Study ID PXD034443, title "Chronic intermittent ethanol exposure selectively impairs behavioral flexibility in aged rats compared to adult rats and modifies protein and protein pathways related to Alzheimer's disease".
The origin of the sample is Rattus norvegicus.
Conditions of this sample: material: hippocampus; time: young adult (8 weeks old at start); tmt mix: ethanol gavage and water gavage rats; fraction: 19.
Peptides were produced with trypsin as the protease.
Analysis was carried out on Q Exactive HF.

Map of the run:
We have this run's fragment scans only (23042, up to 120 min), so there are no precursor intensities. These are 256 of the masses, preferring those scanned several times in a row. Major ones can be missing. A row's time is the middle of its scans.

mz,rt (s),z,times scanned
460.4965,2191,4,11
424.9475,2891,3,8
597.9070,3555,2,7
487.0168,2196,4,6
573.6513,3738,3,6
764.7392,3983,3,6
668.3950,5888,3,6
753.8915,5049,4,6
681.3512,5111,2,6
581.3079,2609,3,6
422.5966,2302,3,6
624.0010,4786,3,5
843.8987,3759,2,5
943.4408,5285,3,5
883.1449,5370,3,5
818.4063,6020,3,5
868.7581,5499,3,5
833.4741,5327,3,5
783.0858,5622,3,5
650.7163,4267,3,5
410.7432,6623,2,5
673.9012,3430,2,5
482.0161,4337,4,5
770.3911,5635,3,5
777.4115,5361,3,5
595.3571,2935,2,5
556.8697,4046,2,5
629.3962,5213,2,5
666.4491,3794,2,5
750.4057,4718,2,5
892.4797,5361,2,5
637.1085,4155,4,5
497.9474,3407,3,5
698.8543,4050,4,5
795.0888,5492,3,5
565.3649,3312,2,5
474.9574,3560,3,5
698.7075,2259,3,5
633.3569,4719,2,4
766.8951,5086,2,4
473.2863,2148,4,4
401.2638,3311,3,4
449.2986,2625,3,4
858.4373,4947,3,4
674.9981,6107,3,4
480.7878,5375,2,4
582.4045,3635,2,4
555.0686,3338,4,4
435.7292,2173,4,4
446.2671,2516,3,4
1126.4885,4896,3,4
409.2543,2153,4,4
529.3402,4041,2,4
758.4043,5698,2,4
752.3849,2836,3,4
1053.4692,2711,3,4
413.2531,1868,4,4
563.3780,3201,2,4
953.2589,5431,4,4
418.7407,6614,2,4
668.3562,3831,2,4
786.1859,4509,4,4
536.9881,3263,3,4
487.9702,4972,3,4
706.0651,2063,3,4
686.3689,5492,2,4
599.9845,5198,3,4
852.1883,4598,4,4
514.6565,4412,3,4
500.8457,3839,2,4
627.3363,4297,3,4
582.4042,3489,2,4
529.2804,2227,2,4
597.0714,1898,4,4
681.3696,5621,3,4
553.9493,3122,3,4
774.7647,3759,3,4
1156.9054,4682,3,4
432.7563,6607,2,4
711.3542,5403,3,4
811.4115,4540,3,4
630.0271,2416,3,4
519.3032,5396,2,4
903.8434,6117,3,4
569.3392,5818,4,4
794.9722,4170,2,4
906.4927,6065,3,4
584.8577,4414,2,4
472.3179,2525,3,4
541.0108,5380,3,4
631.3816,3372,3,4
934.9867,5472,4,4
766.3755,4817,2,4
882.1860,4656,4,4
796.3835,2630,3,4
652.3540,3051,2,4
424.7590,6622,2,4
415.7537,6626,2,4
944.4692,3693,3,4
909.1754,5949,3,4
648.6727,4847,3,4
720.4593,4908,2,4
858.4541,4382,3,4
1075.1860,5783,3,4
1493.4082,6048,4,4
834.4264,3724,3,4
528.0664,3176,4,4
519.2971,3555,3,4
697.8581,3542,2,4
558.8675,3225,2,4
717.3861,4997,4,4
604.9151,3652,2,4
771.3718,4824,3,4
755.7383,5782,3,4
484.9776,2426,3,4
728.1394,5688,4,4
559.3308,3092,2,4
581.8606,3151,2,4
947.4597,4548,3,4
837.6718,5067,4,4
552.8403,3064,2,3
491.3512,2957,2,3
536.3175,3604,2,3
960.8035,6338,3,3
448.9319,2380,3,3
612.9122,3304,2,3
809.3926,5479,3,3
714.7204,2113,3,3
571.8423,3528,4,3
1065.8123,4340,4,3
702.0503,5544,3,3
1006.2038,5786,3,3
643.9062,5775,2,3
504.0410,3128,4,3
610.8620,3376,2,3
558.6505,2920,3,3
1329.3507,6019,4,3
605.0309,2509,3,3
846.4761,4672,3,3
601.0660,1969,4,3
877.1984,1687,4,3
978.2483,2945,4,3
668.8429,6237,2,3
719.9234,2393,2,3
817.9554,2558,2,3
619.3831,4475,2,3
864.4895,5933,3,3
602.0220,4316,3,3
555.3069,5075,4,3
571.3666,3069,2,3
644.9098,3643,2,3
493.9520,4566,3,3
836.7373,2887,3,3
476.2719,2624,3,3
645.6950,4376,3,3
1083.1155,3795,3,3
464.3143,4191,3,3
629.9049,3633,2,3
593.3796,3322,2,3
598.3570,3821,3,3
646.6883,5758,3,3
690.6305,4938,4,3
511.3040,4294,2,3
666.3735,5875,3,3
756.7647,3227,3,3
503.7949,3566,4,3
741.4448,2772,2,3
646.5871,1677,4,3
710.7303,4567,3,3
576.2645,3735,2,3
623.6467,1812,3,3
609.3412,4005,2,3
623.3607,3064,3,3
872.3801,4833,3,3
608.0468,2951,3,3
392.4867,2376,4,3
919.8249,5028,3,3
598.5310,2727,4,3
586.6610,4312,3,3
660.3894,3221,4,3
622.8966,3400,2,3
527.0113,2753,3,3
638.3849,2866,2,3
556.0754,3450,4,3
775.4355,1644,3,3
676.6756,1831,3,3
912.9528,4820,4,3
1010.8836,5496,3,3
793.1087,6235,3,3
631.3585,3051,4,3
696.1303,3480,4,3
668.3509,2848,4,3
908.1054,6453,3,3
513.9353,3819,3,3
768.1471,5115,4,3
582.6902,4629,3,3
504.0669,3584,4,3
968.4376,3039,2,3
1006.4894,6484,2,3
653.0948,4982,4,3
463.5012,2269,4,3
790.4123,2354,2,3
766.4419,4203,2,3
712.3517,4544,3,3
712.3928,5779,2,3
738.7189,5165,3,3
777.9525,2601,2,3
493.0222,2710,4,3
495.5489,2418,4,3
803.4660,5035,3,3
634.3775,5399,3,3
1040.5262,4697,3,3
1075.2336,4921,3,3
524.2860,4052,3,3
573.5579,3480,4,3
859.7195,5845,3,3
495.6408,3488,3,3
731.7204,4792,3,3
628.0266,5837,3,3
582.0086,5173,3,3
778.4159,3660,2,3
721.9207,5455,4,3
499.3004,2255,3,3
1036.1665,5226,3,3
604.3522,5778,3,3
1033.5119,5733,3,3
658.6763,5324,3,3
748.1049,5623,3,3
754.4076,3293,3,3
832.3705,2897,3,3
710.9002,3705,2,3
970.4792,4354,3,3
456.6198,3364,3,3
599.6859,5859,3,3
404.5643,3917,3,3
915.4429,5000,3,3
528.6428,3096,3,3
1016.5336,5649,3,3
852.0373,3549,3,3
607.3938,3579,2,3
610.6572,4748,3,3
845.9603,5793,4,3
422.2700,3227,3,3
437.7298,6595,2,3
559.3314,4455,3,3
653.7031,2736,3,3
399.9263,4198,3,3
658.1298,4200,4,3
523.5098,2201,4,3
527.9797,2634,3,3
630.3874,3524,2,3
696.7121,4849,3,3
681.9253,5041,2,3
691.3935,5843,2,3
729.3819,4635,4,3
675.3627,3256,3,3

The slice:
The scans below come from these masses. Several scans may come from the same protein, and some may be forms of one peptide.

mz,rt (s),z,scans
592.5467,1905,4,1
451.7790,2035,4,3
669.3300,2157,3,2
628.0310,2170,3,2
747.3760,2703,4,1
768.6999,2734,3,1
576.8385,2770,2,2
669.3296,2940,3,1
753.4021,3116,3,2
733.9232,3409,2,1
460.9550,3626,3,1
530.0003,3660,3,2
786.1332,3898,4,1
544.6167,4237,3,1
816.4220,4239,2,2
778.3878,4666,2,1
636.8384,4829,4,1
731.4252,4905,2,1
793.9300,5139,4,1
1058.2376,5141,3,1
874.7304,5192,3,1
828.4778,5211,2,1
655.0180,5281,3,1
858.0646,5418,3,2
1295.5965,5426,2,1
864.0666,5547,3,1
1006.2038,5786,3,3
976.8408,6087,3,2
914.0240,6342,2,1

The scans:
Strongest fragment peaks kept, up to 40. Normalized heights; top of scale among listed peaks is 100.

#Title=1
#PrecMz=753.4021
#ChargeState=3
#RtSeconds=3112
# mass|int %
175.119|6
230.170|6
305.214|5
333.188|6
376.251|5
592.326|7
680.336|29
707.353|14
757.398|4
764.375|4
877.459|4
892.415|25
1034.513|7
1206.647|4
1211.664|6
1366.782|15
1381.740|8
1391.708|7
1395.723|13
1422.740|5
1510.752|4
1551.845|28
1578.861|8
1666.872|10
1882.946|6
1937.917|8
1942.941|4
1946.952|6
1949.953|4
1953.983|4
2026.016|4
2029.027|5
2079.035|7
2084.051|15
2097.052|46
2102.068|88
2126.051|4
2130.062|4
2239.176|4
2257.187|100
Proposed sequence: [TMTpro]-ATDN[Deamidated]GLGK[TMTpro]PDFAEASR, probability 99%
Source protein: Potassium voltage-gated channel subfamily A member 6 (Kcna6, P17659)
Annotation:
175.119: y(1)
305.214: whole tag
333.188: y(3)
376.251: b(1)
592.326: b(3)
680.336: y(6)
707.353: b(4)
764.375: b(5)
877.459: b(6)
892.415: y(8)
1366.782: b(8)
1381.740: y(10)
1551.845: y(12)
1578.861: b(10)
1666.872: y(13)
1882.946: y(15)

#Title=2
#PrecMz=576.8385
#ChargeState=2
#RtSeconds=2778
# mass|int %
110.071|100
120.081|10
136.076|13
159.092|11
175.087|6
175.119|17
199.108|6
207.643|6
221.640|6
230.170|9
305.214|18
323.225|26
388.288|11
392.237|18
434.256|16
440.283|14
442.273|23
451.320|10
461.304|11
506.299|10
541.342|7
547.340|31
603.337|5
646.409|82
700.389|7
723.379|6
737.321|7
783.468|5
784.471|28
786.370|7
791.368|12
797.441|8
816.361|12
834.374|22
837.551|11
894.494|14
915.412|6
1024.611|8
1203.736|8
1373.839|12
Proposed sequence: none found

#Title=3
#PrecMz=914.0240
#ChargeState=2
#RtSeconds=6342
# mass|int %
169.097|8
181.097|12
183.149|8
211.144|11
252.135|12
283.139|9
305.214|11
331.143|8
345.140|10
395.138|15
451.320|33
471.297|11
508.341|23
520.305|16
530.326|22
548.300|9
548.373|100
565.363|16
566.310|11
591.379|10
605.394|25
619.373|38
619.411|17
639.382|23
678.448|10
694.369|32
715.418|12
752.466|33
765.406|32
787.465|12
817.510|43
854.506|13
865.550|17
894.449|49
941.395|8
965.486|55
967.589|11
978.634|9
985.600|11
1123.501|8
Proposed sequence: TDQFPLFLIIMGK[TMTpro], probability 99%
Source protein: FAS-associated factor 1 (Faf1, Q924K2)
Annotation:
305.214: whole tag
345.140: b(3)
451.320: y(1)
508.341: y(2)
639.382: y(3)
752.466: y(4)
865.550: y(5)
978.634: y(6)

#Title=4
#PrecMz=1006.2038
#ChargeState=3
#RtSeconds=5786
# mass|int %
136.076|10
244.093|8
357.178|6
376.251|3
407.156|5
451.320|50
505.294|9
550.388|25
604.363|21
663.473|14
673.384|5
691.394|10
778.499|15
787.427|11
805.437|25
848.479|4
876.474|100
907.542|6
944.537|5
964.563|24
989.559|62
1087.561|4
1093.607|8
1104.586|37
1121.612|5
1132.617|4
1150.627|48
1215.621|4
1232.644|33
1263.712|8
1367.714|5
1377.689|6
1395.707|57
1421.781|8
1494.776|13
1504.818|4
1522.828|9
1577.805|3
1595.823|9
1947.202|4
Proposed sequence: [TMTpro]-AEVSNAIDQYVTGTIGEGEDLVK[TMTpro], probability 99%
Source protein: Bifunctional purine biosynthesis protein ATIC (Atic, O35567)
Annotation:
136.076: Imm-Y
244.093: int. DQ
357.178: int. IDQ
376.251: b(1)
407.156: int. DQY
451.320: y(1)
505.294: b(2)
550.388: y(2)
604.363: b(3)
663.473: y(3)
673.384: b(4)-H2O
691.394: b(4)
778.499: y(4)
787.427: b(5)-H2O
805.437: b(5)
848.479: a(6)
876.474: b(6)
907.542: y(5)
964.563: y(6)
989.559: b(7)
1087.561: b(8)-NH3
1093.607: y(7)
1104.586: b(8)
1132.617: y(8)-H2O
1150.627: y(8)
1215.621: b(9)-NH3
1232.644: b(9)
1263.712: y(9)
1367.714: a(10)
1377.689: b(10)-H2O
1395.707: b(10)
1421.781: y(11)
1494.776: b(11)
1504.818: y(12)-H2O
1522.828: y(12)
1577.805: b(12)-H2O
1595.823: b(12)

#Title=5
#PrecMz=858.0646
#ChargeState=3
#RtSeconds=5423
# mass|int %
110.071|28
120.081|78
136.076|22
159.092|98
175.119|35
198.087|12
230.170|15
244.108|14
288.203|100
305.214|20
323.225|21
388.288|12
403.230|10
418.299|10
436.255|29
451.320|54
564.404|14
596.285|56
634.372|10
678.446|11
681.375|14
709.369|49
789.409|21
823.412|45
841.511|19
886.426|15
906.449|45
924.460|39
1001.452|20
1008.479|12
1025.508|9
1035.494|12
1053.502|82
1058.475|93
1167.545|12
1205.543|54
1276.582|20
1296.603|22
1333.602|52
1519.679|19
Proposed sequence: [TMTpro]-MC[Carbamidomethyl]INTEWGAFGDD[Dehydrated]GSLEDIR, probability 85%
Source protein: Hexokinase-1 (Hk1, P05708)
Annotation:
120.081: Imm-F
159.092: Imm-W
175.119: y(1)
244.108: int. WG
288.203: y(2)
305.214: whole tag
403.230: y(3)
436.255: b(1)
596.285: b(2)
681.375: a(3)
709.369: b(3)
789.409: y(7)
823.412: b(4)
886.426: y(8)
906.449: b(5)-H2O
924.460: b(5)
1001.452: y(9)
1025.508: a(6)
1035.494: b(6)-H2O
1053.502: b(6)
1058.475: y(10)
1205.543: y(11)
1276.582: y(12)
1296.603: b(8)
1333.602: y(13)
1519.679: y(14)

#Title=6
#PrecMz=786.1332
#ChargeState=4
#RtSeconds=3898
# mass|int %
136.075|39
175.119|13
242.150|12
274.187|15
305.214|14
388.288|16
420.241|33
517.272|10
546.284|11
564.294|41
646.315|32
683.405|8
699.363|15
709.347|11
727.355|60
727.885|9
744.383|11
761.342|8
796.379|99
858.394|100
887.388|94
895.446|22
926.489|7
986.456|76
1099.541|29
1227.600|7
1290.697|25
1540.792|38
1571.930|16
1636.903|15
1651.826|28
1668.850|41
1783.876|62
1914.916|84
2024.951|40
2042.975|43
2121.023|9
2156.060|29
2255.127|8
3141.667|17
Proposed sequence: [TMTpro]-N[Deamidated]GSYC[Carbamidomethyl]VLQMDQSYK[TMTpro]PDENEVR, probability 99%
Source protein: Bifunctional purine biosynthesis protein ATIC (Atic, O35567)
Annotation:
136.075: Imm-Y
175.119: y(1)
242.150: int. LQ
274.187: y(2)
305.214: whole tag
420.241: b(1)
517.272: y(4)
546.284: b(3)-H2O
564.294: b(3)
646.315: y(5)
683.405: int. SYK[TMTpro]
699.363: a(4)
709.347: b(4)-H2O
727.355: b(4)
761.342: y(6)
858.394: y(7)
887.388: b(5)
986.456: b(6)
1099.541: b(7)
1227.600: b(8)
1290.697: y(8)
1540.792: y(10)
1651.826: y(11)-NH3
1668.850: y(11)
1783.876: y(12)
1914.916: y(13)
2024.951: y(14)-H2O
2042.975: y(14)
2156.060: y(15)
2255.127: y(16)

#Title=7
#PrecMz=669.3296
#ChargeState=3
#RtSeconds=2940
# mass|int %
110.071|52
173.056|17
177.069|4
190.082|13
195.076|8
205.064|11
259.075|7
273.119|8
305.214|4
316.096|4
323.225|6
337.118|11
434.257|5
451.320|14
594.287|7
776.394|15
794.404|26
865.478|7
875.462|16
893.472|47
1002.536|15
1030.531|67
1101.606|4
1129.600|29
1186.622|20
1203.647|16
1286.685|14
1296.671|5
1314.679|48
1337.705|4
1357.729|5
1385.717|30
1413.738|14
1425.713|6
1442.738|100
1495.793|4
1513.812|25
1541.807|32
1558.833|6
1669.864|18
Proposed sequence: [TMTpro]-EC[Carbamidomethyl]ISVHVGQAGVQM[Oxidation]GN, probability 99%
Source protein: Tubulin alpha-4A chain (Tuba4a, Q5XIF6)
Annotation:
110.071: Imm-H
173.056: y(2)-NH3
177.069: int. M[Oxidation]G-CO
190.082: y(2)
205.064: int. M[Oxidation]G
273.119: y(3)-CH4SO
305.214: whole tag
337.118: y(3)
434.257: b(1)
594.287: b(2)
776.394: b(4)-H2O
794.404: b(4)
865.478: a(5)
875.462: b(5)-H2O
893.472: b(5)
1002.536: a(6)
1030.531: b(6)
1101.606: a(7)
1129.600: b(7)
1186.622: b(8)
1286.685: a(9)
1296.671: b(9)-H2O
1314.679: b(9)
1357.729: a(10)
1385.717: b(10)
1425.713: b(11)-NH3
1442.738: b(11)
1513.812: a(12)
1541.807: b(12)
1669.864: b(13)

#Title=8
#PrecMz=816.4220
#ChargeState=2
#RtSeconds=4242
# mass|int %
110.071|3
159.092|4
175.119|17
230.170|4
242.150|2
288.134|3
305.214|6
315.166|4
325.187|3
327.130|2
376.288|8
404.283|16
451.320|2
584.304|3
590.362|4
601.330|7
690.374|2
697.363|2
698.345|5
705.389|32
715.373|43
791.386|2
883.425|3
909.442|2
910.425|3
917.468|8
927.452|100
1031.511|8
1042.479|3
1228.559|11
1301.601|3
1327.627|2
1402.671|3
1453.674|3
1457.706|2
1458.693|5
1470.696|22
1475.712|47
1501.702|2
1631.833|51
Proposed sequence: [TMTpro]-VWDPDNPLTDR, probability 99%
Source protein: Metastasis-associated gene family, member 2 (Mta2, B2GV01)
Annotation:
159.092: Imm-W
175.119: y(1)
305.214: whole tag
325.187: int. NPL
327.130: int. PDN
376.288: a(1)
404.283: b(1)
584.304: y(5)-NH3
590.362: b(2)
601.330: y(5)
697.363: y(6)-H2O
698.345: y(6)-NH3
705.389: b(3)
715.373: y(6)
909.442: y(8)-H2O
910.425: y(8)-NH3
917.468: b(5)
927.452: y(8)
1031.511: b(6)
1042.479: y(9)
1228.559: y(10)
1631.833: p

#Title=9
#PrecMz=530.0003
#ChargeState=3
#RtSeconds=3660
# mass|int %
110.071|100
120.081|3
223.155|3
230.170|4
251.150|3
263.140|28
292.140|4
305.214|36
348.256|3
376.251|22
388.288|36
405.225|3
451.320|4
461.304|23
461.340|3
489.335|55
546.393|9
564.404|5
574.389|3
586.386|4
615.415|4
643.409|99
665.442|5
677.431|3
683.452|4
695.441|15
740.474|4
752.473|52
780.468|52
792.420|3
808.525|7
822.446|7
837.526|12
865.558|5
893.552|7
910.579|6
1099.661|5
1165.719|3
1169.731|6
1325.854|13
Proposed sequence: [TMTpro]-ALPGHLK[TMTpro]PF, probability 99%
Source protein: Glutathione S-transferase P (Gstp1, P04906)
Annotation:
110.071: Imm-H
120.081: Imm-F
223.155: int. HL-CO
251.150: int. HL
263.140: y(2)
292.140: int. PGH
305.214: whole tag
348.256: a(1)
376.251: b(1)
405.225: int. LPGH
461.340: a(2)
489.335: b(2)
546.393: int. LK[TMTpro]
586.386: b(3)
615.415: a(4)
643.409: b(4)
677.431: y(3)-H2O
683.452: int. HLK[TMTpro]
695.441: y(3)
740.474: int. GHLK[TMTpro]
752.473: a(5)
780.468: b(5)
808.525: y(4)
837.526: int. PGHLK[TMTpro]
865.558: a(6)
893.552: b(6)
1099.661: y(7)
1325.854: b(7)

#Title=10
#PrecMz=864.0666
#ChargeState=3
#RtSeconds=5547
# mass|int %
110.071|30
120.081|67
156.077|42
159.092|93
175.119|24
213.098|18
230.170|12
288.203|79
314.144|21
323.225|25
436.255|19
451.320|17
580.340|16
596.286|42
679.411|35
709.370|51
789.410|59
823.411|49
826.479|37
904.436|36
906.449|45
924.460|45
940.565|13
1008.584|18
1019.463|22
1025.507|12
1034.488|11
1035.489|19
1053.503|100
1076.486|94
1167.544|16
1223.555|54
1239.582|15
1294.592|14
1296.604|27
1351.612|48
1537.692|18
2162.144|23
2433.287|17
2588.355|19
Compared with scan 5, the neutral mass is about 18.01 Da heavier. Shared peaks include scan 5's b(3), b(4), b(5), b(6), b(8), y(1), y(2) and y(7). Moved by the same mass: scan 5's y(8) to 904.436, y(9) to 1019.463, y(10) to 1076.486, y(11) to 1223.555, y(12) to 1294.592.
Proposed sequence: [TMTpro]-MC[Carbamidomethyl]INTEWGAFGDDGSLEDIR, probability 99%
Source protein: Hexokinase-1 (Hk1, P05708)
Annotation:
120.081: Imm-F
159.092: Imm-W
175.119: y(1)
288.203: y(2)
436.255: b(1)
596.286: b(2)
709.370: b(3)
789.410: y(7)
823.411: b(4)
904.436: y(8)
906.449: b(5)-H2O
924.460: b(5)
1019.463: y(9)
1025.507: a(6)
1035.489: b(6)-H2O
1053.503: b(6)
1076.486: y(10)
1223.555: y(11)
1239.582: b(7)
1294.592: y(12)
1296.604: b(8)
1351.612: y(13)
1537.692: y(14)

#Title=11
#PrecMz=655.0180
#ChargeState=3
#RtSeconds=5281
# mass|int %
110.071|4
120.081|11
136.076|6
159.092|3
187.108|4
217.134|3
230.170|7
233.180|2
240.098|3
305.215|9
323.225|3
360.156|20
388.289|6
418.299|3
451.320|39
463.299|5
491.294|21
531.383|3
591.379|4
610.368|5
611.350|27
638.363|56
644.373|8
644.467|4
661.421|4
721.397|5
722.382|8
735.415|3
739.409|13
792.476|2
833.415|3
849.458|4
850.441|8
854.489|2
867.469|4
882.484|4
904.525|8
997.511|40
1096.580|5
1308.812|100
Proposed sequence: [TMTpro]-WFPFDVQQC[Carbamidomethyl]K[TMTpro], probability 99%
Source protein: Neuronal acetylcholine receptor subunit alpha-7 (Chrna7, Q05941)
Annotation:
120.081: Imm-F
159.092: Imm-W
305.215: whole tag
360.156: int. PFD
451.320: y(1)
463.299: a(1)
491.294: b(1)
610.368: a(2)
611.350: y(2)
638.363: b(2)
721.397: y(3)-H2O
722.382: y(3)-NH3
735.415: b(3)
739.409: y(3)
849.458: y(4)-H2O
850.441: y(4)-NH3
854.489: a(4)
867.469: y(4)
882.484: b(4)
997.511: b(5)
1096.580: b(6)

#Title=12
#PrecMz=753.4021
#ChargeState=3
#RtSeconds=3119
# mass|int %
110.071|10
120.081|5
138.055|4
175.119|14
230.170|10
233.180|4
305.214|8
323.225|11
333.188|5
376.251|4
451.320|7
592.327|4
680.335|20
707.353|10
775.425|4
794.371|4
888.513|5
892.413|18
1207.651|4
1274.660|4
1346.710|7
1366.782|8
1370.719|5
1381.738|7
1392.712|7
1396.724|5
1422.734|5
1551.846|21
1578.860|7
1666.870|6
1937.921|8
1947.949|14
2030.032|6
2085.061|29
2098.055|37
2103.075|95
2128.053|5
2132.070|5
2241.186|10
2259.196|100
Same precursor as scan 1 and at about the same time. Shared peaks include that scan's b(10), y(1), y(3), y(6), y(8), y(10), y(12) and y(13).
Proposed sequence: [TMTpro]-ATDN[Deamidated]GLGK[TMTpro]PDFAEASR, probability 99%
Source protein: Potassium voltage-gated channel subfamily A member 6 (Kcna6, P17659)
Annotation:
120.081: Imm-F
175.119: y(1)
305.214: whole tag
333.188: y(3)
376.251: b(1)
592.327: b(3)
680.335: y(6)
707.353: b(4)
892.413: y(8)
1366.782: b(8)
1381.738: y(10)
1551.846: y(12)
1578.860: b(10)
1666.870: y(13)

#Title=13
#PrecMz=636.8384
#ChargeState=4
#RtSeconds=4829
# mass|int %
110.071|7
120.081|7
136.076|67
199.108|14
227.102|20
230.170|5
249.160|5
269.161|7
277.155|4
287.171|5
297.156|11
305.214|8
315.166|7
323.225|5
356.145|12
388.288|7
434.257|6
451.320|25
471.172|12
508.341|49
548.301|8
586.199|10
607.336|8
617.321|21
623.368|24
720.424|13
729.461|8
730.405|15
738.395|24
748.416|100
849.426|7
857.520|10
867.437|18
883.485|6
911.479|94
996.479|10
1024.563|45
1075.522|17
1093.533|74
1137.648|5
Proposed sequence: [TMTpro]-ENSIYLIGGSIPEEDDGK[TMTpro], probability 99%
Source protein: Omega-amidase NIT2 (Nit2, Q497B0)
Annotation:
136.076: Imm-Y
199.108: int. PE-CO
227.102: int. PE
249.160: int. IY-CO
277.155: int. IY
297.156: int. NSI-H2O
305.214: whole tag
315.166: int. NSI
356.145: int. PEE
434.257: b(1)
451.320: y(1)
471.172: int. PEED
508.341: y(2)
548.301: b(2)
586.199: int. PEEDD
607.336: a(3)
617.321: b(3)-H2O
623.368: y(3)
720.424: a(4)
730.405: b(4)-H2O
738.395: y(4)
748.416: b(4)
849.426: y(5)-H2O
867.437: y(5)
883.485: a(5)
911.479: b(5)
996.479: y(6)
1024.563: b(6)
1075.522: y(7)-H2O
1093.533: y(7)
1137.648: b(7)

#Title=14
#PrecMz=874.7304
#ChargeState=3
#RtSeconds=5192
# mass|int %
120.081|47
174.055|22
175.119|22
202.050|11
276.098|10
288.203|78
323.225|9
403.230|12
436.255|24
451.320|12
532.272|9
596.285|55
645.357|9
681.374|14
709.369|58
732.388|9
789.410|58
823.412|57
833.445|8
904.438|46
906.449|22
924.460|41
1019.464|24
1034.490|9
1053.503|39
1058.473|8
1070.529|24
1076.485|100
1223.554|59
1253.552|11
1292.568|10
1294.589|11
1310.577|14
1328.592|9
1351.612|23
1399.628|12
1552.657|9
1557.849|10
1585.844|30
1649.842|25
Relative to scan 10, this peptide measures about 31.99 Da heavier. Shared peaks include scan 10's y(2), y(7), y(8), y(9), y(10), y(11), y(12) and y(13). Shifted by that mass: that scan's b(8) to 1328.592.
Proposed sequence: [TMTpro]-MC[Carbamidomethyl]INTEW[Dioxidation]GAFGDDGSLEDIR, probability 90%
Source protein: Hexokinase-1 (Hk1, P05708)
Annotation:
120.081: Imm-F
175.119: y(1)
276.098: int. W[Dioxidation]G
288.203: y(2)
403.230: y(3)
436.255: b(1)
532.272: y(4)
596.285: b(2)
645.357: y(5)
681.374: a(3)
709.369: b(3)
732.388: y(6)
789.410: y(7)
823.412: b(4)
904.438: y(8)
906.449: b(5)-H2O
924.460: b(5)
1019.464: y(9)
1053.503: b(6)
1058.473: y(10)-H2O
1076.485: y(10)
1223.554: y(11)
1253.552: b(7)-H2O
1294.589: y(12)
1310.577: b(8)-H2O
1328.592: b(8)
1351.612: y(13)
1399.628: b(9)
1552.657: y(14)-NH3

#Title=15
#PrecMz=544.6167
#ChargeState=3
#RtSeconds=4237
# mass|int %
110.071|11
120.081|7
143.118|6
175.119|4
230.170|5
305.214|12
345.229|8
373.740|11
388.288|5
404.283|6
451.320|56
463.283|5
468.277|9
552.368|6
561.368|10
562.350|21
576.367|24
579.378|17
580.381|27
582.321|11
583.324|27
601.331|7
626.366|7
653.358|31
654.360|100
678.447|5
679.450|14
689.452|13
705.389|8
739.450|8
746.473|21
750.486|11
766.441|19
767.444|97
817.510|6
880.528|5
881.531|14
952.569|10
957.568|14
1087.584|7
Same neutral mass as scan 8, in a different charge state and at about the same time. Recurring here: that scan's b(1), b(3), y(1) and y(5).
Proposed sequence: [TMTpro]-VWDPDNPLTDR, probability 90%
Source protein: Metastasis-associated gene family, member 2 (Mta2, B2GV01)
Annotation:
175.119: y(1)
305.214: whole tag
404.283: b(1)
583.324: y(5)-H2O
601.331: y(5)
705.389: b(3)

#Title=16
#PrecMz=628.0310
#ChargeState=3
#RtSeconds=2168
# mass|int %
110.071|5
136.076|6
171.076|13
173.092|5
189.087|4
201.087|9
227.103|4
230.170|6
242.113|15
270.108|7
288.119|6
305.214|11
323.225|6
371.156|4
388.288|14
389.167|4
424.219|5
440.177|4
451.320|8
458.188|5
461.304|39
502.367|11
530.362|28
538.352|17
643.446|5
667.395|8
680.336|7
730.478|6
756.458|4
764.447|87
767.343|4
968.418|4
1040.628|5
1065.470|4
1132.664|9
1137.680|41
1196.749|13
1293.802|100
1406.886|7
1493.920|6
Proposed sequence: STAESLPK[TMTpro]PESK[TMTpro], probability 99%
Source protein: Oxysterol-binding protein (Osbp2, D3ZHG4)
Annotation:
171.076: b(2)-H2O
173.092: int. TA
189.087: b(2)
201.087: int. AE
227.103: int. PE
242.113: b(3)-H2O
270.108: int. AES-H2O
288.119: int. AES
305.214: whole tag
371.156: b(4)-H2O
389.167: b(4)
451.320: y(1)
458.188: b(5)-H2O
502.367: int. PK[TMTpro]-CO
530.362: int. PK[TMTpro]
538.352: y(2)
643.446: int. LPK[TMTpro]
667.395: y(3)
730.478: int. SLPK[TMTpro]
756.458: int. PK[TMTpro]PE
764.447: y(4)
1196.749: y(5)
1293.802: y(6)
1406.886: y(7)
1493.920: y(8)

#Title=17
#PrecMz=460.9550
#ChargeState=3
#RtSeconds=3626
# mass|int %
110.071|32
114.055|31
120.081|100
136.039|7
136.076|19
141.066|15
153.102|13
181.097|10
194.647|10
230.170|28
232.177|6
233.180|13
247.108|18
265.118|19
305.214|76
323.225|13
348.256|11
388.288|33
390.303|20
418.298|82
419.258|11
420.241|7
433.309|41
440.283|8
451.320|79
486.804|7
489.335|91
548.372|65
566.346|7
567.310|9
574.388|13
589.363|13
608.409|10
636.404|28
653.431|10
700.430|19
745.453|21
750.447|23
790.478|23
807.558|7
Proposed sequence: [TMTpro]-LAFNT[Dehydrated]PK[TMTpro], probability 90%
Source protein: Signal-induced proliferation-associated 1-like protein 1 (Sipa1l1, O35412)
Annotation:
120.081: Imm-F
153.102: int. T[Dehydrated]P-CO
181.097: int. T[Dehydrated]P
305.214: whole tag
390.303: a(1)
418.298: b(1)
433.309: y(1)-H2O
451.320: y(1)
489.335: b(2)
548.372: y(2)
608.409: a(3)
636.404: b(3)
745.453: y(4)
750.447: b(4)

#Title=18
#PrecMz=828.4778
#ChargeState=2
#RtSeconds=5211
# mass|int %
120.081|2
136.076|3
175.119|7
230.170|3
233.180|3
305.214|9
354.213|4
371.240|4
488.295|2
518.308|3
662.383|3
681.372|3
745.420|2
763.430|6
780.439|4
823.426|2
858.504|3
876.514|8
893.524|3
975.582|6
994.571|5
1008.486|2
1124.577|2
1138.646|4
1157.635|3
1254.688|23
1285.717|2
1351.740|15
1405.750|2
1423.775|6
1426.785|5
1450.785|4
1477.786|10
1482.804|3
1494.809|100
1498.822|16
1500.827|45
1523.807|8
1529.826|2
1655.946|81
Proposed sequence: [TMTpro]-PPYTIVYFPVR, probability 99%
Source protein: Glutathione S-transferase P (Gstp1, P04906)
Annotation:
120.081: Imm-F
136.076: Imm-Y
175.119: y(1)
305.214: whole tag
354.213: y(3)-NH3
371.240: y(3)
518.308: y(4)
662.383: b(3)
681.372: y(5)
745.420: b(4)-H2O
763.430: b(4)
780.439: y(6)
858.504: b(5)-H2O
876.514: b(5)
893.524: y(7)
975.582: b(6)
994.571: y(8)
1138.646: b(7)
1157.635: y(9)
1254.688: y(10)
1285.717: b(8)
1655.946: p

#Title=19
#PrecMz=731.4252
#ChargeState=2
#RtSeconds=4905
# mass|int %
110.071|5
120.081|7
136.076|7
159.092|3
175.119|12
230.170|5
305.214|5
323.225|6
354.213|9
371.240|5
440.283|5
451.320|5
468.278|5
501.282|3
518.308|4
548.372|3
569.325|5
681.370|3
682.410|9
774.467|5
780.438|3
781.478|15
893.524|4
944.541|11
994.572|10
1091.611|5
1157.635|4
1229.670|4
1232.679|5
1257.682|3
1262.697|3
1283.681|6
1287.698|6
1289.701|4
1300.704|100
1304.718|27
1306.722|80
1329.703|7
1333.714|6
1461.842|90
Compared with scan 18, this peptide measures about 194.11 Da lighter. The peaks in common include scan 18's y(1), y(3), y(4), y(5), y(6), y(7) and y(8). Shifted by that mass: that scan's b(3) to 468.278 (b(1) here), b(4) to 569.325 (b(2) here), b(5) to 682.410 (b(3) here), b(6) to 781.478 (b(4) here), b(7) to 944.541 (b(5) here).
Proposed sequence: [TMTpro]-YTIVYFPVR, probability 99%
Source protein: Glutathione S-transferase P (Gstp1, P04906)
Annotation:
120.081: Imm-F
136.076: Imm-Y
175.119: y(1)
305.214: whole tag
354.213: y(3)-NH3
371.240: y(3)
440.283: a(1)
468.278: b(1)
501.282: y(4)-NH3
518.308: y(4)
569.325: b(2)
681.370: y(5)
682.410: b(3)
780.438: y(6)
781.478: b(4)
893.524: y(7)
944.541: b(5)
994.572: y(8)
1091.611: b(6)
1461.842: p

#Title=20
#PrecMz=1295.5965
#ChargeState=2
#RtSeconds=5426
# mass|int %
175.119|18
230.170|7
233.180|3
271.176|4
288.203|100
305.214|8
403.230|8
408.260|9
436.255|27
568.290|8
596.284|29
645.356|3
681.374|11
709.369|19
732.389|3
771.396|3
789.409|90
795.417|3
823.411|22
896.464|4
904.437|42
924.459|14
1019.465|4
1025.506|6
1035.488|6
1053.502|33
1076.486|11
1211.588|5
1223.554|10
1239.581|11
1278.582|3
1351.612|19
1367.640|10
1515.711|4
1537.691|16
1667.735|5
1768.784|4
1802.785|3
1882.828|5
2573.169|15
The same neutral mass as scan 10, in a different charge state, but 2 min earlier. Recurring here: that scan's y(2), y(7), y(8), y(9), y(10), y(11), y(13) and y(14).
Proposed sequence: [TMTpro]-MC[Carbamidomethyl]INTEWGAFGDDGSLEDIR, probability 99%
Source protein: Hexokinase-1 (Hk1, P05708)
Annotation:
175.119: y(1)
271.176: y(2)-NH3
288.203: y(2)
305.214: whole tag
403.230: y(3)
408.260: a(1)
436.255: b(1)
568.290: a(2)
596.284: b(2)
645.356: y(5)
681.374: a(3)
709.369: b(3)
732.389: y(6)
771.396: y(7)-H2O
789.409: y(7)
795.417: a(4)
823.411: b(4)
896.464: a(5)
904.437: y(8)
924.459: b(5)
1019.465: y(9)
1025.506: a(6)
1035.488: b(6)-H2O
1053.502: b(6)
1076.486: y(10)
1211.588: a(7)
1223.554: y(11)
1239.581: b(7)
1278.582: b(8)-H2O
1351.612: y(13)
1367.640: b(9)
1537.691: y(14)

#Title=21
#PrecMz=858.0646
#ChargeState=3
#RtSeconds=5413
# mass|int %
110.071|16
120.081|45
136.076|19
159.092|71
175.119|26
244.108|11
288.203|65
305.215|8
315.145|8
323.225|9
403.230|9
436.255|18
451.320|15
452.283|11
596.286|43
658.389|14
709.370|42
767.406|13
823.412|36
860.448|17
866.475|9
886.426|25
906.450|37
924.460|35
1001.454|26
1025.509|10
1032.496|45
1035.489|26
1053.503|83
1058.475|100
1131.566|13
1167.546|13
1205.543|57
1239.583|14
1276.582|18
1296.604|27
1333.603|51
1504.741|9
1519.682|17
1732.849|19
Proposed sequence: [TMTpro]-MC[Carbamidomethyl]INTEWGAFGDDGS[Dehydrated]LEDIR, probability 40%; [TMTpro]-MC[Carbamidomethyl]INTEWGAFGDD[Dehydrated]GSLEDIR, probability 25%; [TMTpro]-MC[Carbamidomethyl]INTEWGAFGDDGSLE[Dehydrated]DIR, probability 25%
The site of the modification is ambiguous.
Source protein: Hexokinase-1 (Hk1, P05708)
Annotation under the best match:
120.081: Imm-F
159.092: Imm-W
175.119: y(1)
244.108: int. WG
288.203: y(2)
305.215: whole tag
315.145: int. WGA
403.230: y(3)
436.255: b(1)
596.286: b(2)
709.370: b(3)
823.412: b(4)
886.426: y(8)
906.450: b(5)-H2O
924.460: b(5)
1001.454: y(9)
1025.509: a(6)
1035.489: b(6)-H2O
1053.503: b(6)
1058.475: y(10)
1205.543: y(11)
1239.583: b(7)
1276.582: y(12)
1296.604: b(8)
1333.603: y(13)
1519.682: y(14)

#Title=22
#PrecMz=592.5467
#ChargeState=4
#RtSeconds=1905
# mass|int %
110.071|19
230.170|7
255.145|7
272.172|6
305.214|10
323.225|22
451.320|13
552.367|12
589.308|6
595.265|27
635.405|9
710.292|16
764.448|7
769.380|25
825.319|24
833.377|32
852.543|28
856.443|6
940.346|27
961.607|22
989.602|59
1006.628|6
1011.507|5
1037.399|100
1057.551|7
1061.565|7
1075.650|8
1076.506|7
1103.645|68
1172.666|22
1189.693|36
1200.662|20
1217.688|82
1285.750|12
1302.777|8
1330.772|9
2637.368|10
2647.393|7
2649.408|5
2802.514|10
Proposed sequence: [TMTpro]-K[TMTpro]DHNNLPDDDYC[Carbamidomethyl]PR, probability 99%
Source protein: Tyrosine-protein kinase BAZ1B (Baz1b, A6J0E2)
Annotation:
110.071: Imm-H
255.145: y(2)-NH3
272.172: y(2)
305.214: whole tag
595.265: y(4)
710.292: y(5)
825.319: y(6)
852.543: b(2)
940.346: y(7)
961.607: a(3)
989.602: b(3)
1037.399: y(8)
1075.650: a(4)
1103.645: b(4)
1189.693: a(5)
1200.662: b(5)-NH3
1217.688: b(5)
1302.777: a(6)
1330.772: b(6)

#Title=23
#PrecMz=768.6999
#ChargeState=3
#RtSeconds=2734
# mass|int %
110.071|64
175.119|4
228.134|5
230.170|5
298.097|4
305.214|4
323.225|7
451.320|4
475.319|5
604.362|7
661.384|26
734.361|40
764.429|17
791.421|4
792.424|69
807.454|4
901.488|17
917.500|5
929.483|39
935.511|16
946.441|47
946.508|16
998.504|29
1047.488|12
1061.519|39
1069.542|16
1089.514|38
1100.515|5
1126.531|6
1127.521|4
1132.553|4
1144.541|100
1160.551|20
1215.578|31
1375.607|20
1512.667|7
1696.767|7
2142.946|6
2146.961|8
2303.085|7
Proposed sequence: [TMTpro]-GLEGMHC[Carbamidomethyl]APTPDSGVVC[Carbamidomethyl]GR, probability 99%
Source protein: Neuronal acetylcholine receptor subunit alpha-7 (Chrna7, Q05941)
Annotation:
110.071: Imm-H
175.119: y(1)
298.097: int. HC[Carbamidomethyl]
305.214: whole tag
475.319: b(2)
604.362: b(3)
661.384: b(4)
734.361: y(7)
764.429: a(5)
792.424: b(5)
901.488: a(6)
929.483: b(6)
946.441: y(9)
1047.488: y(10)
1061.519: a(7)
1089.514: b(7)
1126.531: y(11)-H2O
1127.521: y(11)-NH3
1132.553: a(8)
1144.541: y(11)
1160.551: b(8)
1215.578: y(12)
1375.607: y(13)
1512.667: y(14)
1696.767: b(14)-H2O

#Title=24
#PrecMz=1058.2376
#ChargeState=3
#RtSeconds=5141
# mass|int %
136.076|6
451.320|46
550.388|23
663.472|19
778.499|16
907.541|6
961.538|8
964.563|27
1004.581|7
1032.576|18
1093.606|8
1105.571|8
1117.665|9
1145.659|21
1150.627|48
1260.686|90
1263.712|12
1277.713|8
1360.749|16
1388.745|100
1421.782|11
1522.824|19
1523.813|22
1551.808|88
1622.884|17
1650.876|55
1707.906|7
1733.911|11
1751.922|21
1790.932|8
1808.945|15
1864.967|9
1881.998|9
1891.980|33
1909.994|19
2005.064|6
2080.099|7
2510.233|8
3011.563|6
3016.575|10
Relative to scan 4, this peptide measures about 156.10 Da heavier. Recurring here: that scan's y(4), y(5), y(6), y(7), y(8), y(9), y(11) and y(12). Moved by the same mass: that scan's b(5) to 961.538 (b(6) here), b(6) to 1032.576 (b(7) here), b(7) to 1145.659 (b(8) here), b(8) to 1260.686 (b(9) here), b(9) to 1388.745 (b(10) here).
Proposed sequence: [TMTpro]-RAEVSNAIDQYVTGTIGEGEDLVK[TMTpro], probability 99%
Source protein: Bifunctional purine biosynthesis protein ATIC (Atic, O35567)
Annotation:
136.076: Imm-Y
451.320: y(1)
550.388: y(2)
663.472: y(3)
778.499: y(4)
907.541: y(5)
961.538: b(6)
964.563: y(6)
1004.581: a(7)
1032.576: b(7)
1093.606: y(7)
1117.665: a(8)
1145.659: b(8)
1150.627: y(8)
1260.686: b(9)
1263.712: y(9)
1360.749: a(10)
1388.745: b(10)
1421.782: y(11)
1522.824: y(12)
1523.813: a(11)
1551.808: b(11)
1622.884: a(12)
1650.876: b(12)
1733.911: b(13)-H2O
1751.922: b(13)
1790.932: b(14)-H2O
1808.945: b(14)
1881.998: a(15)
1891.980: b(15)-H2O
1909.994: b(15)
2005.064: b(16)-H2O
2080.099: b(17)
2510.233: b(21)

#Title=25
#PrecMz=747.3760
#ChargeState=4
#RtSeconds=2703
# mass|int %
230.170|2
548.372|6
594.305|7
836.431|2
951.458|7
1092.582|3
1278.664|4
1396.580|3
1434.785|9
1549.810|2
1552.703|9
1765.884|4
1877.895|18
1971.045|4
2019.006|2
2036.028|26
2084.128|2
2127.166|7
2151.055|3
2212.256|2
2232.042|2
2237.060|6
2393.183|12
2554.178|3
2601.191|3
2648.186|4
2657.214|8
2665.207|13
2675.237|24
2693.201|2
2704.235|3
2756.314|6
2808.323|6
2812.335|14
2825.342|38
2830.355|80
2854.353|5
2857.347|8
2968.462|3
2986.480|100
Proposed sequence: [TMTpro]-SSDLEDNRSEDSVRPWTC[Carbamidomethyl]PK[TMTpro], probability 90%
Source protein: Signal-induced proliferation-associated 1-like protein 1 (Sipa1l1, O35412)
Annotation:
548.372: y(2)
594.305: b(3)
836.431: b(5)
951.458: b(6)
1092.582: y(6)
1434.785: y(9)
1549.810: y(10)
1552.703: b(11)
1765.884: y(12)
2019.006: y(14)-NH3
2036.028: y(14)
2151.055: y(15)
2393.183: y(17)
2986.480: p

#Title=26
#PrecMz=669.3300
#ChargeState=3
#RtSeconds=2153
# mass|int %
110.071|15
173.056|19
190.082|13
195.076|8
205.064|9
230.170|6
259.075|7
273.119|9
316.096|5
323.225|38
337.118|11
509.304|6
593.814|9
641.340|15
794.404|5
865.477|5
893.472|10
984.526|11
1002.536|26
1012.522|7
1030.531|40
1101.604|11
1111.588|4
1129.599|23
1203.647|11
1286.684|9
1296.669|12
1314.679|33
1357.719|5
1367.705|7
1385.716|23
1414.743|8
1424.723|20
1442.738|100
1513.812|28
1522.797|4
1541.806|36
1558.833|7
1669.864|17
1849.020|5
Same precursor as scan 7, but 13 min earlier. The peaks in common include that scan's b(7), b(9), b(10), b(11), b(12), b(13), y(2) and y(3).
Proposed sequence: [TMTpro]-EC[Carbamidomethyl]ISVHVGQAGVQM[Oxidation]GN, probability 99%
Source protein: Tubulin alpha-4A chain (Tuba4a, Q5XIF6)
Annotation:
110.071: Imm-H
173.056: y(2)-NH3
190.082: y(2)
205.064: int. M[Oxidation]G
273.119: y(3)-CH4SO
337.118: y(3)
593.814: b(8)(2+)
794.404: b(4)
865.477: a(5)
893.472: b(5)
1002.536: a(6)
1012.522: b(6)-H2O
1030.531: b(6)
1101.604: a(7)
1111.588: b(7)-H2O
1129.599: b(7)
1286.684: a(9)
1296.669: b(9)-H2O
1314.679: b(9)
1357.719: a(10)
1367.705: b(10)-H2O
1385.716: b(10)
1414.743: a(11)
1424.723: b(11)-H2O
1442.738: b(11)
1513.812: a(12)
1541.806: b(12)
1669.864: b(13)

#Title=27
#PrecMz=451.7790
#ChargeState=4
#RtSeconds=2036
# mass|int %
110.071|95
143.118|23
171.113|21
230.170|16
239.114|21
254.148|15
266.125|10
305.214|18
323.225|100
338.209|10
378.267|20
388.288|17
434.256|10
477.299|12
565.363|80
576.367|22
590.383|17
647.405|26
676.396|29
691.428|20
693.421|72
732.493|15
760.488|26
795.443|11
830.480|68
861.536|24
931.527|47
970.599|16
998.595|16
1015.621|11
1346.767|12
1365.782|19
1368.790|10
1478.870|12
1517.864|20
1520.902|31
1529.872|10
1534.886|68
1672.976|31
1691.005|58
Proposed sequence: [TMTpro]-IGITAITHQNK[TMTpro], probability 95%
Source protein: receptor protein-tyrosine kinase (Epha4, D3ZZK3)
Annotation:
110.071: Imm-H
305.214: whole tag
565.363: y(2)
676.396: y(3)-NH3
693.421: y(3)
732.493: a(5)
760.488: b(5)
830.480: y(4)
931.527: y(5)
1368.790: y(10)-H2O

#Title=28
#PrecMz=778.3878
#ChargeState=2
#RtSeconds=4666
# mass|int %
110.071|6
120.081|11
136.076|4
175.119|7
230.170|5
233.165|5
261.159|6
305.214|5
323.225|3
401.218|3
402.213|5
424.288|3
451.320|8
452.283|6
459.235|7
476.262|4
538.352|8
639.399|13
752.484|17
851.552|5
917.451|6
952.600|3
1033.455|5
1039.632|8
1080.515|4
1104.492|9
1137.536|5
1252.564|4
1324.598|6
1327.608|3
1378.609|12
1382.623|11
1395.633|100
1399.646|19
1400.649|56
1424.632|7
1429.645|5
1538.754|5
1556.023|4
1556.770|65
Proposed sequence: [TMTpro]-FASC[Carbamidomethyl]FYGPFR, probability 99%
Source protein: Delta-aminolevulinic acid dehydratase (Alad, P06214)
Annotation:
120.081: Imm-F
136.076: Imm-Y
175.119: y(1)
305.214: whole tag
402.213: y(3)-NH3
424.288: a(1)
452.283: b(1)
459.235: y(4)-NH3
476.262: y(4)
917.451: b(5)
1033.455: y(8)
1080.515: b(6)
1104.492: y(9)
1137.536: b(7)

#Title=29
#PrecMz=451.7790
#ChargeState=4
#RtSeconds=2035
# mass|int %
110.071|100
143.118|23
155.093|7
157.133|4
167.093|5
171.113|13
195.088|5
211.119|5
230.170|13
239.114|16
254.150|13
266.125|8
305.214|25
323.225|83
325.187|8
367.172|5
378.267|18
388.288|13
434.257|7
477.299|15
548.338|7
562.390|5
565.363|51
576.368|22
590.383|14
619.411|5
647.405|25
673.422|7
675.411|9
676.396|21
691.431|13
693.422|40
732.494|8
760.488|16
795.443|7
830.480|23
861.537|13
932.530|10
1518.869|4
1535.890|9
Same precursor as scan 27 and at about the same time. Recurring here: that scan's b(5), y(2), y(3) and y(4).
Proposed sequence: [TMTpro]-IGITAITHQNK[TMTpro], probability 85%
Source protein: receptor protein-tyrosine kinase (Epha4, D3ZZK3)
Annotation:
110.071: Imm-H
305.214: whole tag
367.172: int. THQ
548.338: y(2)-NH3
565.363: y(2)
675.411: y(3)-H2O
676.396: y(3)-NH3
693.422: y(3)
732.494: a(5)
760.488: b(5)
830.480: y(4)

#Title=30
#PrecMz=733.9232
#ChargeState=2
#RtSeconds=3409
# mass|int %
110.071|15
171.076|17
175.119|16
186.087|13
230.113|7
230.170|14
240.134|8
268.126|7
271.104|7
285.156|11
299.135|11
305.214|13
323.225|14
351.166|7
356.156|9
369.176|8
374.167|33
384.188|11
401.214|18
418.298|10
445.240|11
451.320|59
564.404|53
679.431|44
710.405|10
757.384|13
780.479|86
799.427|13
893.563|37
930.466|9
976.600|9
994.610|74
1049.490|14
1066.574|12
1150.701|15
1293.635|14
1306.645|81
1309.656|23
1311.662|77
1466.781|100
Proposed sequence: STQGVTLTDLK[TMTpro], probability 99%
Source protein: Protein phosphatase 1 regulatory subunit (Ppp1r12c, A0A0G2K4R1)
Annotation:
171.076: b(2)-H2O
186.087: int. QG
230.113: int. TQ
285.156: int. QGV
299.135: b(3)-H2O
305.214: whole tag
356.156: b(4)-H2O
374.167: b(4)
451.320: y(1)
564.404: y(2)
679.431: y(3)
780.479: y(4)
893.563: y(5)
976.600: y(6)-H2O
994.610: y(6)
1150.701: y(8)

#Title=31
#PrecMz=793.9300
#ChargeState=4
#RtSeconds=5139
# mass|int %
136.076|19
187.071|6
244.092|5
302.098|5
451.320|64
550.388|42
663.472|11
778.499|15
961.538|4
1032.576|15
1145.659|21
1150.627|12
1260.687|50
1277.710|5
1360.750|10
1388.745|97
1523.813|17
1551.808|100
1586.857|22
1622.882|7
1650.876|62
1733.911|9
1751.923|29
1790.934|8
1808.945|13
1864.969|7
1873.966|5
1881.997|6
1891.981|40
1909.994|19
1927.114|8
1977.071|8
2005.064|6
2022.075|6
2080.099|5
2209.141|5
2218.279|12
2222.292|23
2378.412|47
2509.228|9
The same neutral mass as scan 24, at another charge and at about the same time. The peaks in common include scan 24's b(14), b(15), b(17), y(1), y(2), y(3), y(4) and y(8).
Proposed sequence: [TMTpro]-RAEVSNAIDQYVTGTIGEGEDLVK[TMTpro], probability 99%
Source protein: Bifunctional purine biosynthesis protein ATIC (Atic, O35567)
Annotation:
136.076: Imm-Y
187.071: int. GE
244.092: int. DQ
302.098: int. GED
451.320: y(1)
550.388: y(2)
663.472: y(3)
778.499: y(4)
961.538: b(6)
1032.576: b(7)
1145.659: b(8)
1150.627: y(8)
1260.687: b(9)
1360.750: a(10)
1388.745: b(10)
1523.813: a(11)
1551.808: b(11)
1586.857: p(2+)
1622.882: a(12)
1650.876: b(12)
1733.911: b(13)-H2O
1751.923: b(13)
1790.934: b(14)-H2O
1808.945: b(14)
1881.997: a(15)
1891.981: b(15)-H2O
1909.994: b(15)
2005.064: b(16)-H2O
2080.099: b(17)
2209.141: b(18)

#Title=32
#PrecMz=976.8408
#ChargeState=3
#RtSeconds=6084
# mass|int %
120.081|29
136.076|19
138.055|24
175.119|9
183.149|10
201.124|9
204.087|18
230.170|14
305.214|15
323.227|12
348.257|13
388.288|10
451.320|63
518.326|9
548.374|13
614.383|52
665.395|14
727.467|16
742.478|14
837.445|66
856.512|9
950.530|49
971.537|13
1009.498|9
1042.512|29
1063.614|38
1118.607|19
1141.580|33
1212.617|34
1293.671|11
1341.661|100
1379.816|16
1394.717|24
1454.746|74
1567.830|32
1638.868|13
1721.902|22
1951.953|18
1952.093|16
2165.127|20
Proposed sequence: [TMTpro]-TVANM[Oxidation]LIDDTSSEIFDELYK[TMTpro], probability 99%
Source protein: TNF alpha induced protein 8 like 3 (Tnfaip8l3, F1LX20)
Annotation:
120.081: Imm-F
136.076: Imm-Y
305.214: whole tag
451.320: y(1)
548.374: a(3)
614.383: y(2)
727.467: y(3)
837.445: b(5)
856.512: y(4)
950.530: b(6)
971.537: y(5)
1063.614: b(7)
1118.607: y(6)
1293.671: b(9)
1394.717: b(10)

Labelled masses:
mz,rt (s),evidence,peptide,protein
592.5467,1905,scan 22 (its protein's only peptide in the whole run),[TMTpro]-K[TMTpro]DHNNLPDDDYC[Carbamidomethyl]PR,Baz1b (rests on one peptide)
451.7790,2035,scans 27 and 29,[TMTpro]-IGITAITHQNK[TMTpro],Epha4
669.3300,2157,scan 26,[TMTpro]-EC[Carbamidomethyl]ISVHVGQAGVQM[Oxidation]GN,Tuba4a
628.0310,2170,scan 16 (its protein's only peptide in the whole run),STAESLPK[TMTpro]PESK[TMTpro],Osbp2 (rests on one peptide)
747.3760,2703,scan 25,[TMTpro]-SSDLEDNRSEDSVRPWTC[Carbamidomethyl]PK[TMTpro],Sipa1l1
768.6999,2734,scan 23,[TMTpro]-GLEGMHC[Carbamidomethyl]APTPDSGVVC[Carbamidomethyl]GR,Chrna7
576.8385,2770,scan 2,unlabelled,-
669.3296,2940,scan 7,[TMTpro]-EC[Carbamidomethyl]ISVHVGQAGVQM[Oxidation]GN,Tuba4a
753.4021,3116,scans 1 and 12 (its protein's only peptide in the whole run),[TMTpro]-ATDN[Deamidated]GLGK[TMTpro]PDFAEASR,Kcna6 (rests on one peptide)
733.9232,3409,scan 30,STQGVTLTDLK[TMTpro],Ppp1r12c
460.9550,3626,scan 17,[TMTpro]-LAFNT[Dehydrated]PK[TMTpro],Sipa1l1
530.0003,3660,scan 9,[TMTpro]-ALPGHLK[TMTpro]PF,Gstp1
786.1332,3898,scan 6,[TMTpro]-N[Deamidated]GSYC[Carbamidomethyl]VLQMDQSYK[TMTpro]PDENEVR,Atic
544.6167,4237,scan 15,[TMTpro]-VWDPDNPLTDR,Mta2
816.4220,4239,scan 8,[TMTpro]-VWDPDNPLTDR,Mta2
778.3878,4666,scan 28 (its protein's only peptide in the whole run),[TMTpro]-FASC[Carbamidomethyl]FYGPFR,Alad (rests on one peptide)
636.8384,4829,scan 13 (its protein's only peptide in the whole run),[TMTpro]-ENSIYLIGGSIPEEDDGK[TMTpro],Nit2 (rests on one peptide)
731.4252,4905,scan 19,[TMTpro]-YTIVYFPVR,Gstp1
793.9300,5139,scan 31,[TMTpro]-RAEVSNAIDQYVTGTIGEGEDLVK[TMTpro],Atic
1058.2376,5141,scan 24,[TMTpro]-RAEVSNAIDQYVTGTIGEGEDLVK[TMTpro],Atic
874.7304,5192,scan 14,[TMTpro]-MC[Carbamidomethyl]INTEW[Dioxidation]GAFGDDGSLEDIR,Hk1
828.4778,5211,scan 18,[TMTpro]-PPYTIVYFPVR,Gstp1
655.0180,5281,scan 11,[TMTpro]-WFPFDVQQC[Carbamidomethyl]K[TMTpro],Chrna7
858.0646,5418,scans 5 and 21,[TMTpro]-MC[Carbamidomethyl]INTEWGAFGDD[Dehydrated]GSLEDIR,Hk1
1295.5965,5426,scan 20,[TMTpro]-MC[Carbamidomethyl]INTEWGAFGDDGSLEDIR,Hk1
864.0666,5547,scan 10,[TMTpro]-MC[Carbamidomethyl]INTEWGAFGDDGSLEDIR,Hk1
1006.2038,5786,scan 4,[TMTpro]-AEVSNAIDQYVTGTIGEGEDLVK[TMTpro],Atic
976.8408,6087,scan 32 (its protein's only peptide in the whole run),[TMTpro]-TVANM[Oxidation]LIDDTSSEIFDELYK[TMTpro],Tnfaip8l3 (rests on one peptide)
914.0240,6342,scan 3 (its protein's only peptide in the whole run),TDQFPLFLIIMGK[TMTpro],Faf1 (rests on one peptide)

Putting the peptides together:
- Scans 4, 6, 24 and 31: 3 peptides of Bifunctional purine biosynthesis protein ATIC (Atic, O35567). These scans cover residues 359-379 and 484-507 of its 592 residues.
- Scans 9, 18 and 19: 3 peptides of Glutathione S-transferase P (Gstp1, P04906). These scans cover residues 2-12 and 122-130 of its 210 residues.
- Scans 11 and 23: 2 peptides of Neuronal acetylcholine receptor subunit alpha-7 (Chrna7, Q05941). These scans cover residues 156-165 and 391-409 of its 502 residues.
- Scans 17 and 25: 2 peptides of Signal-induced proliferation-associated 1-like protein 1 (Sipa1l1, O35412). These scans cover residues 310-329 and 588-594 of its 1822 residues.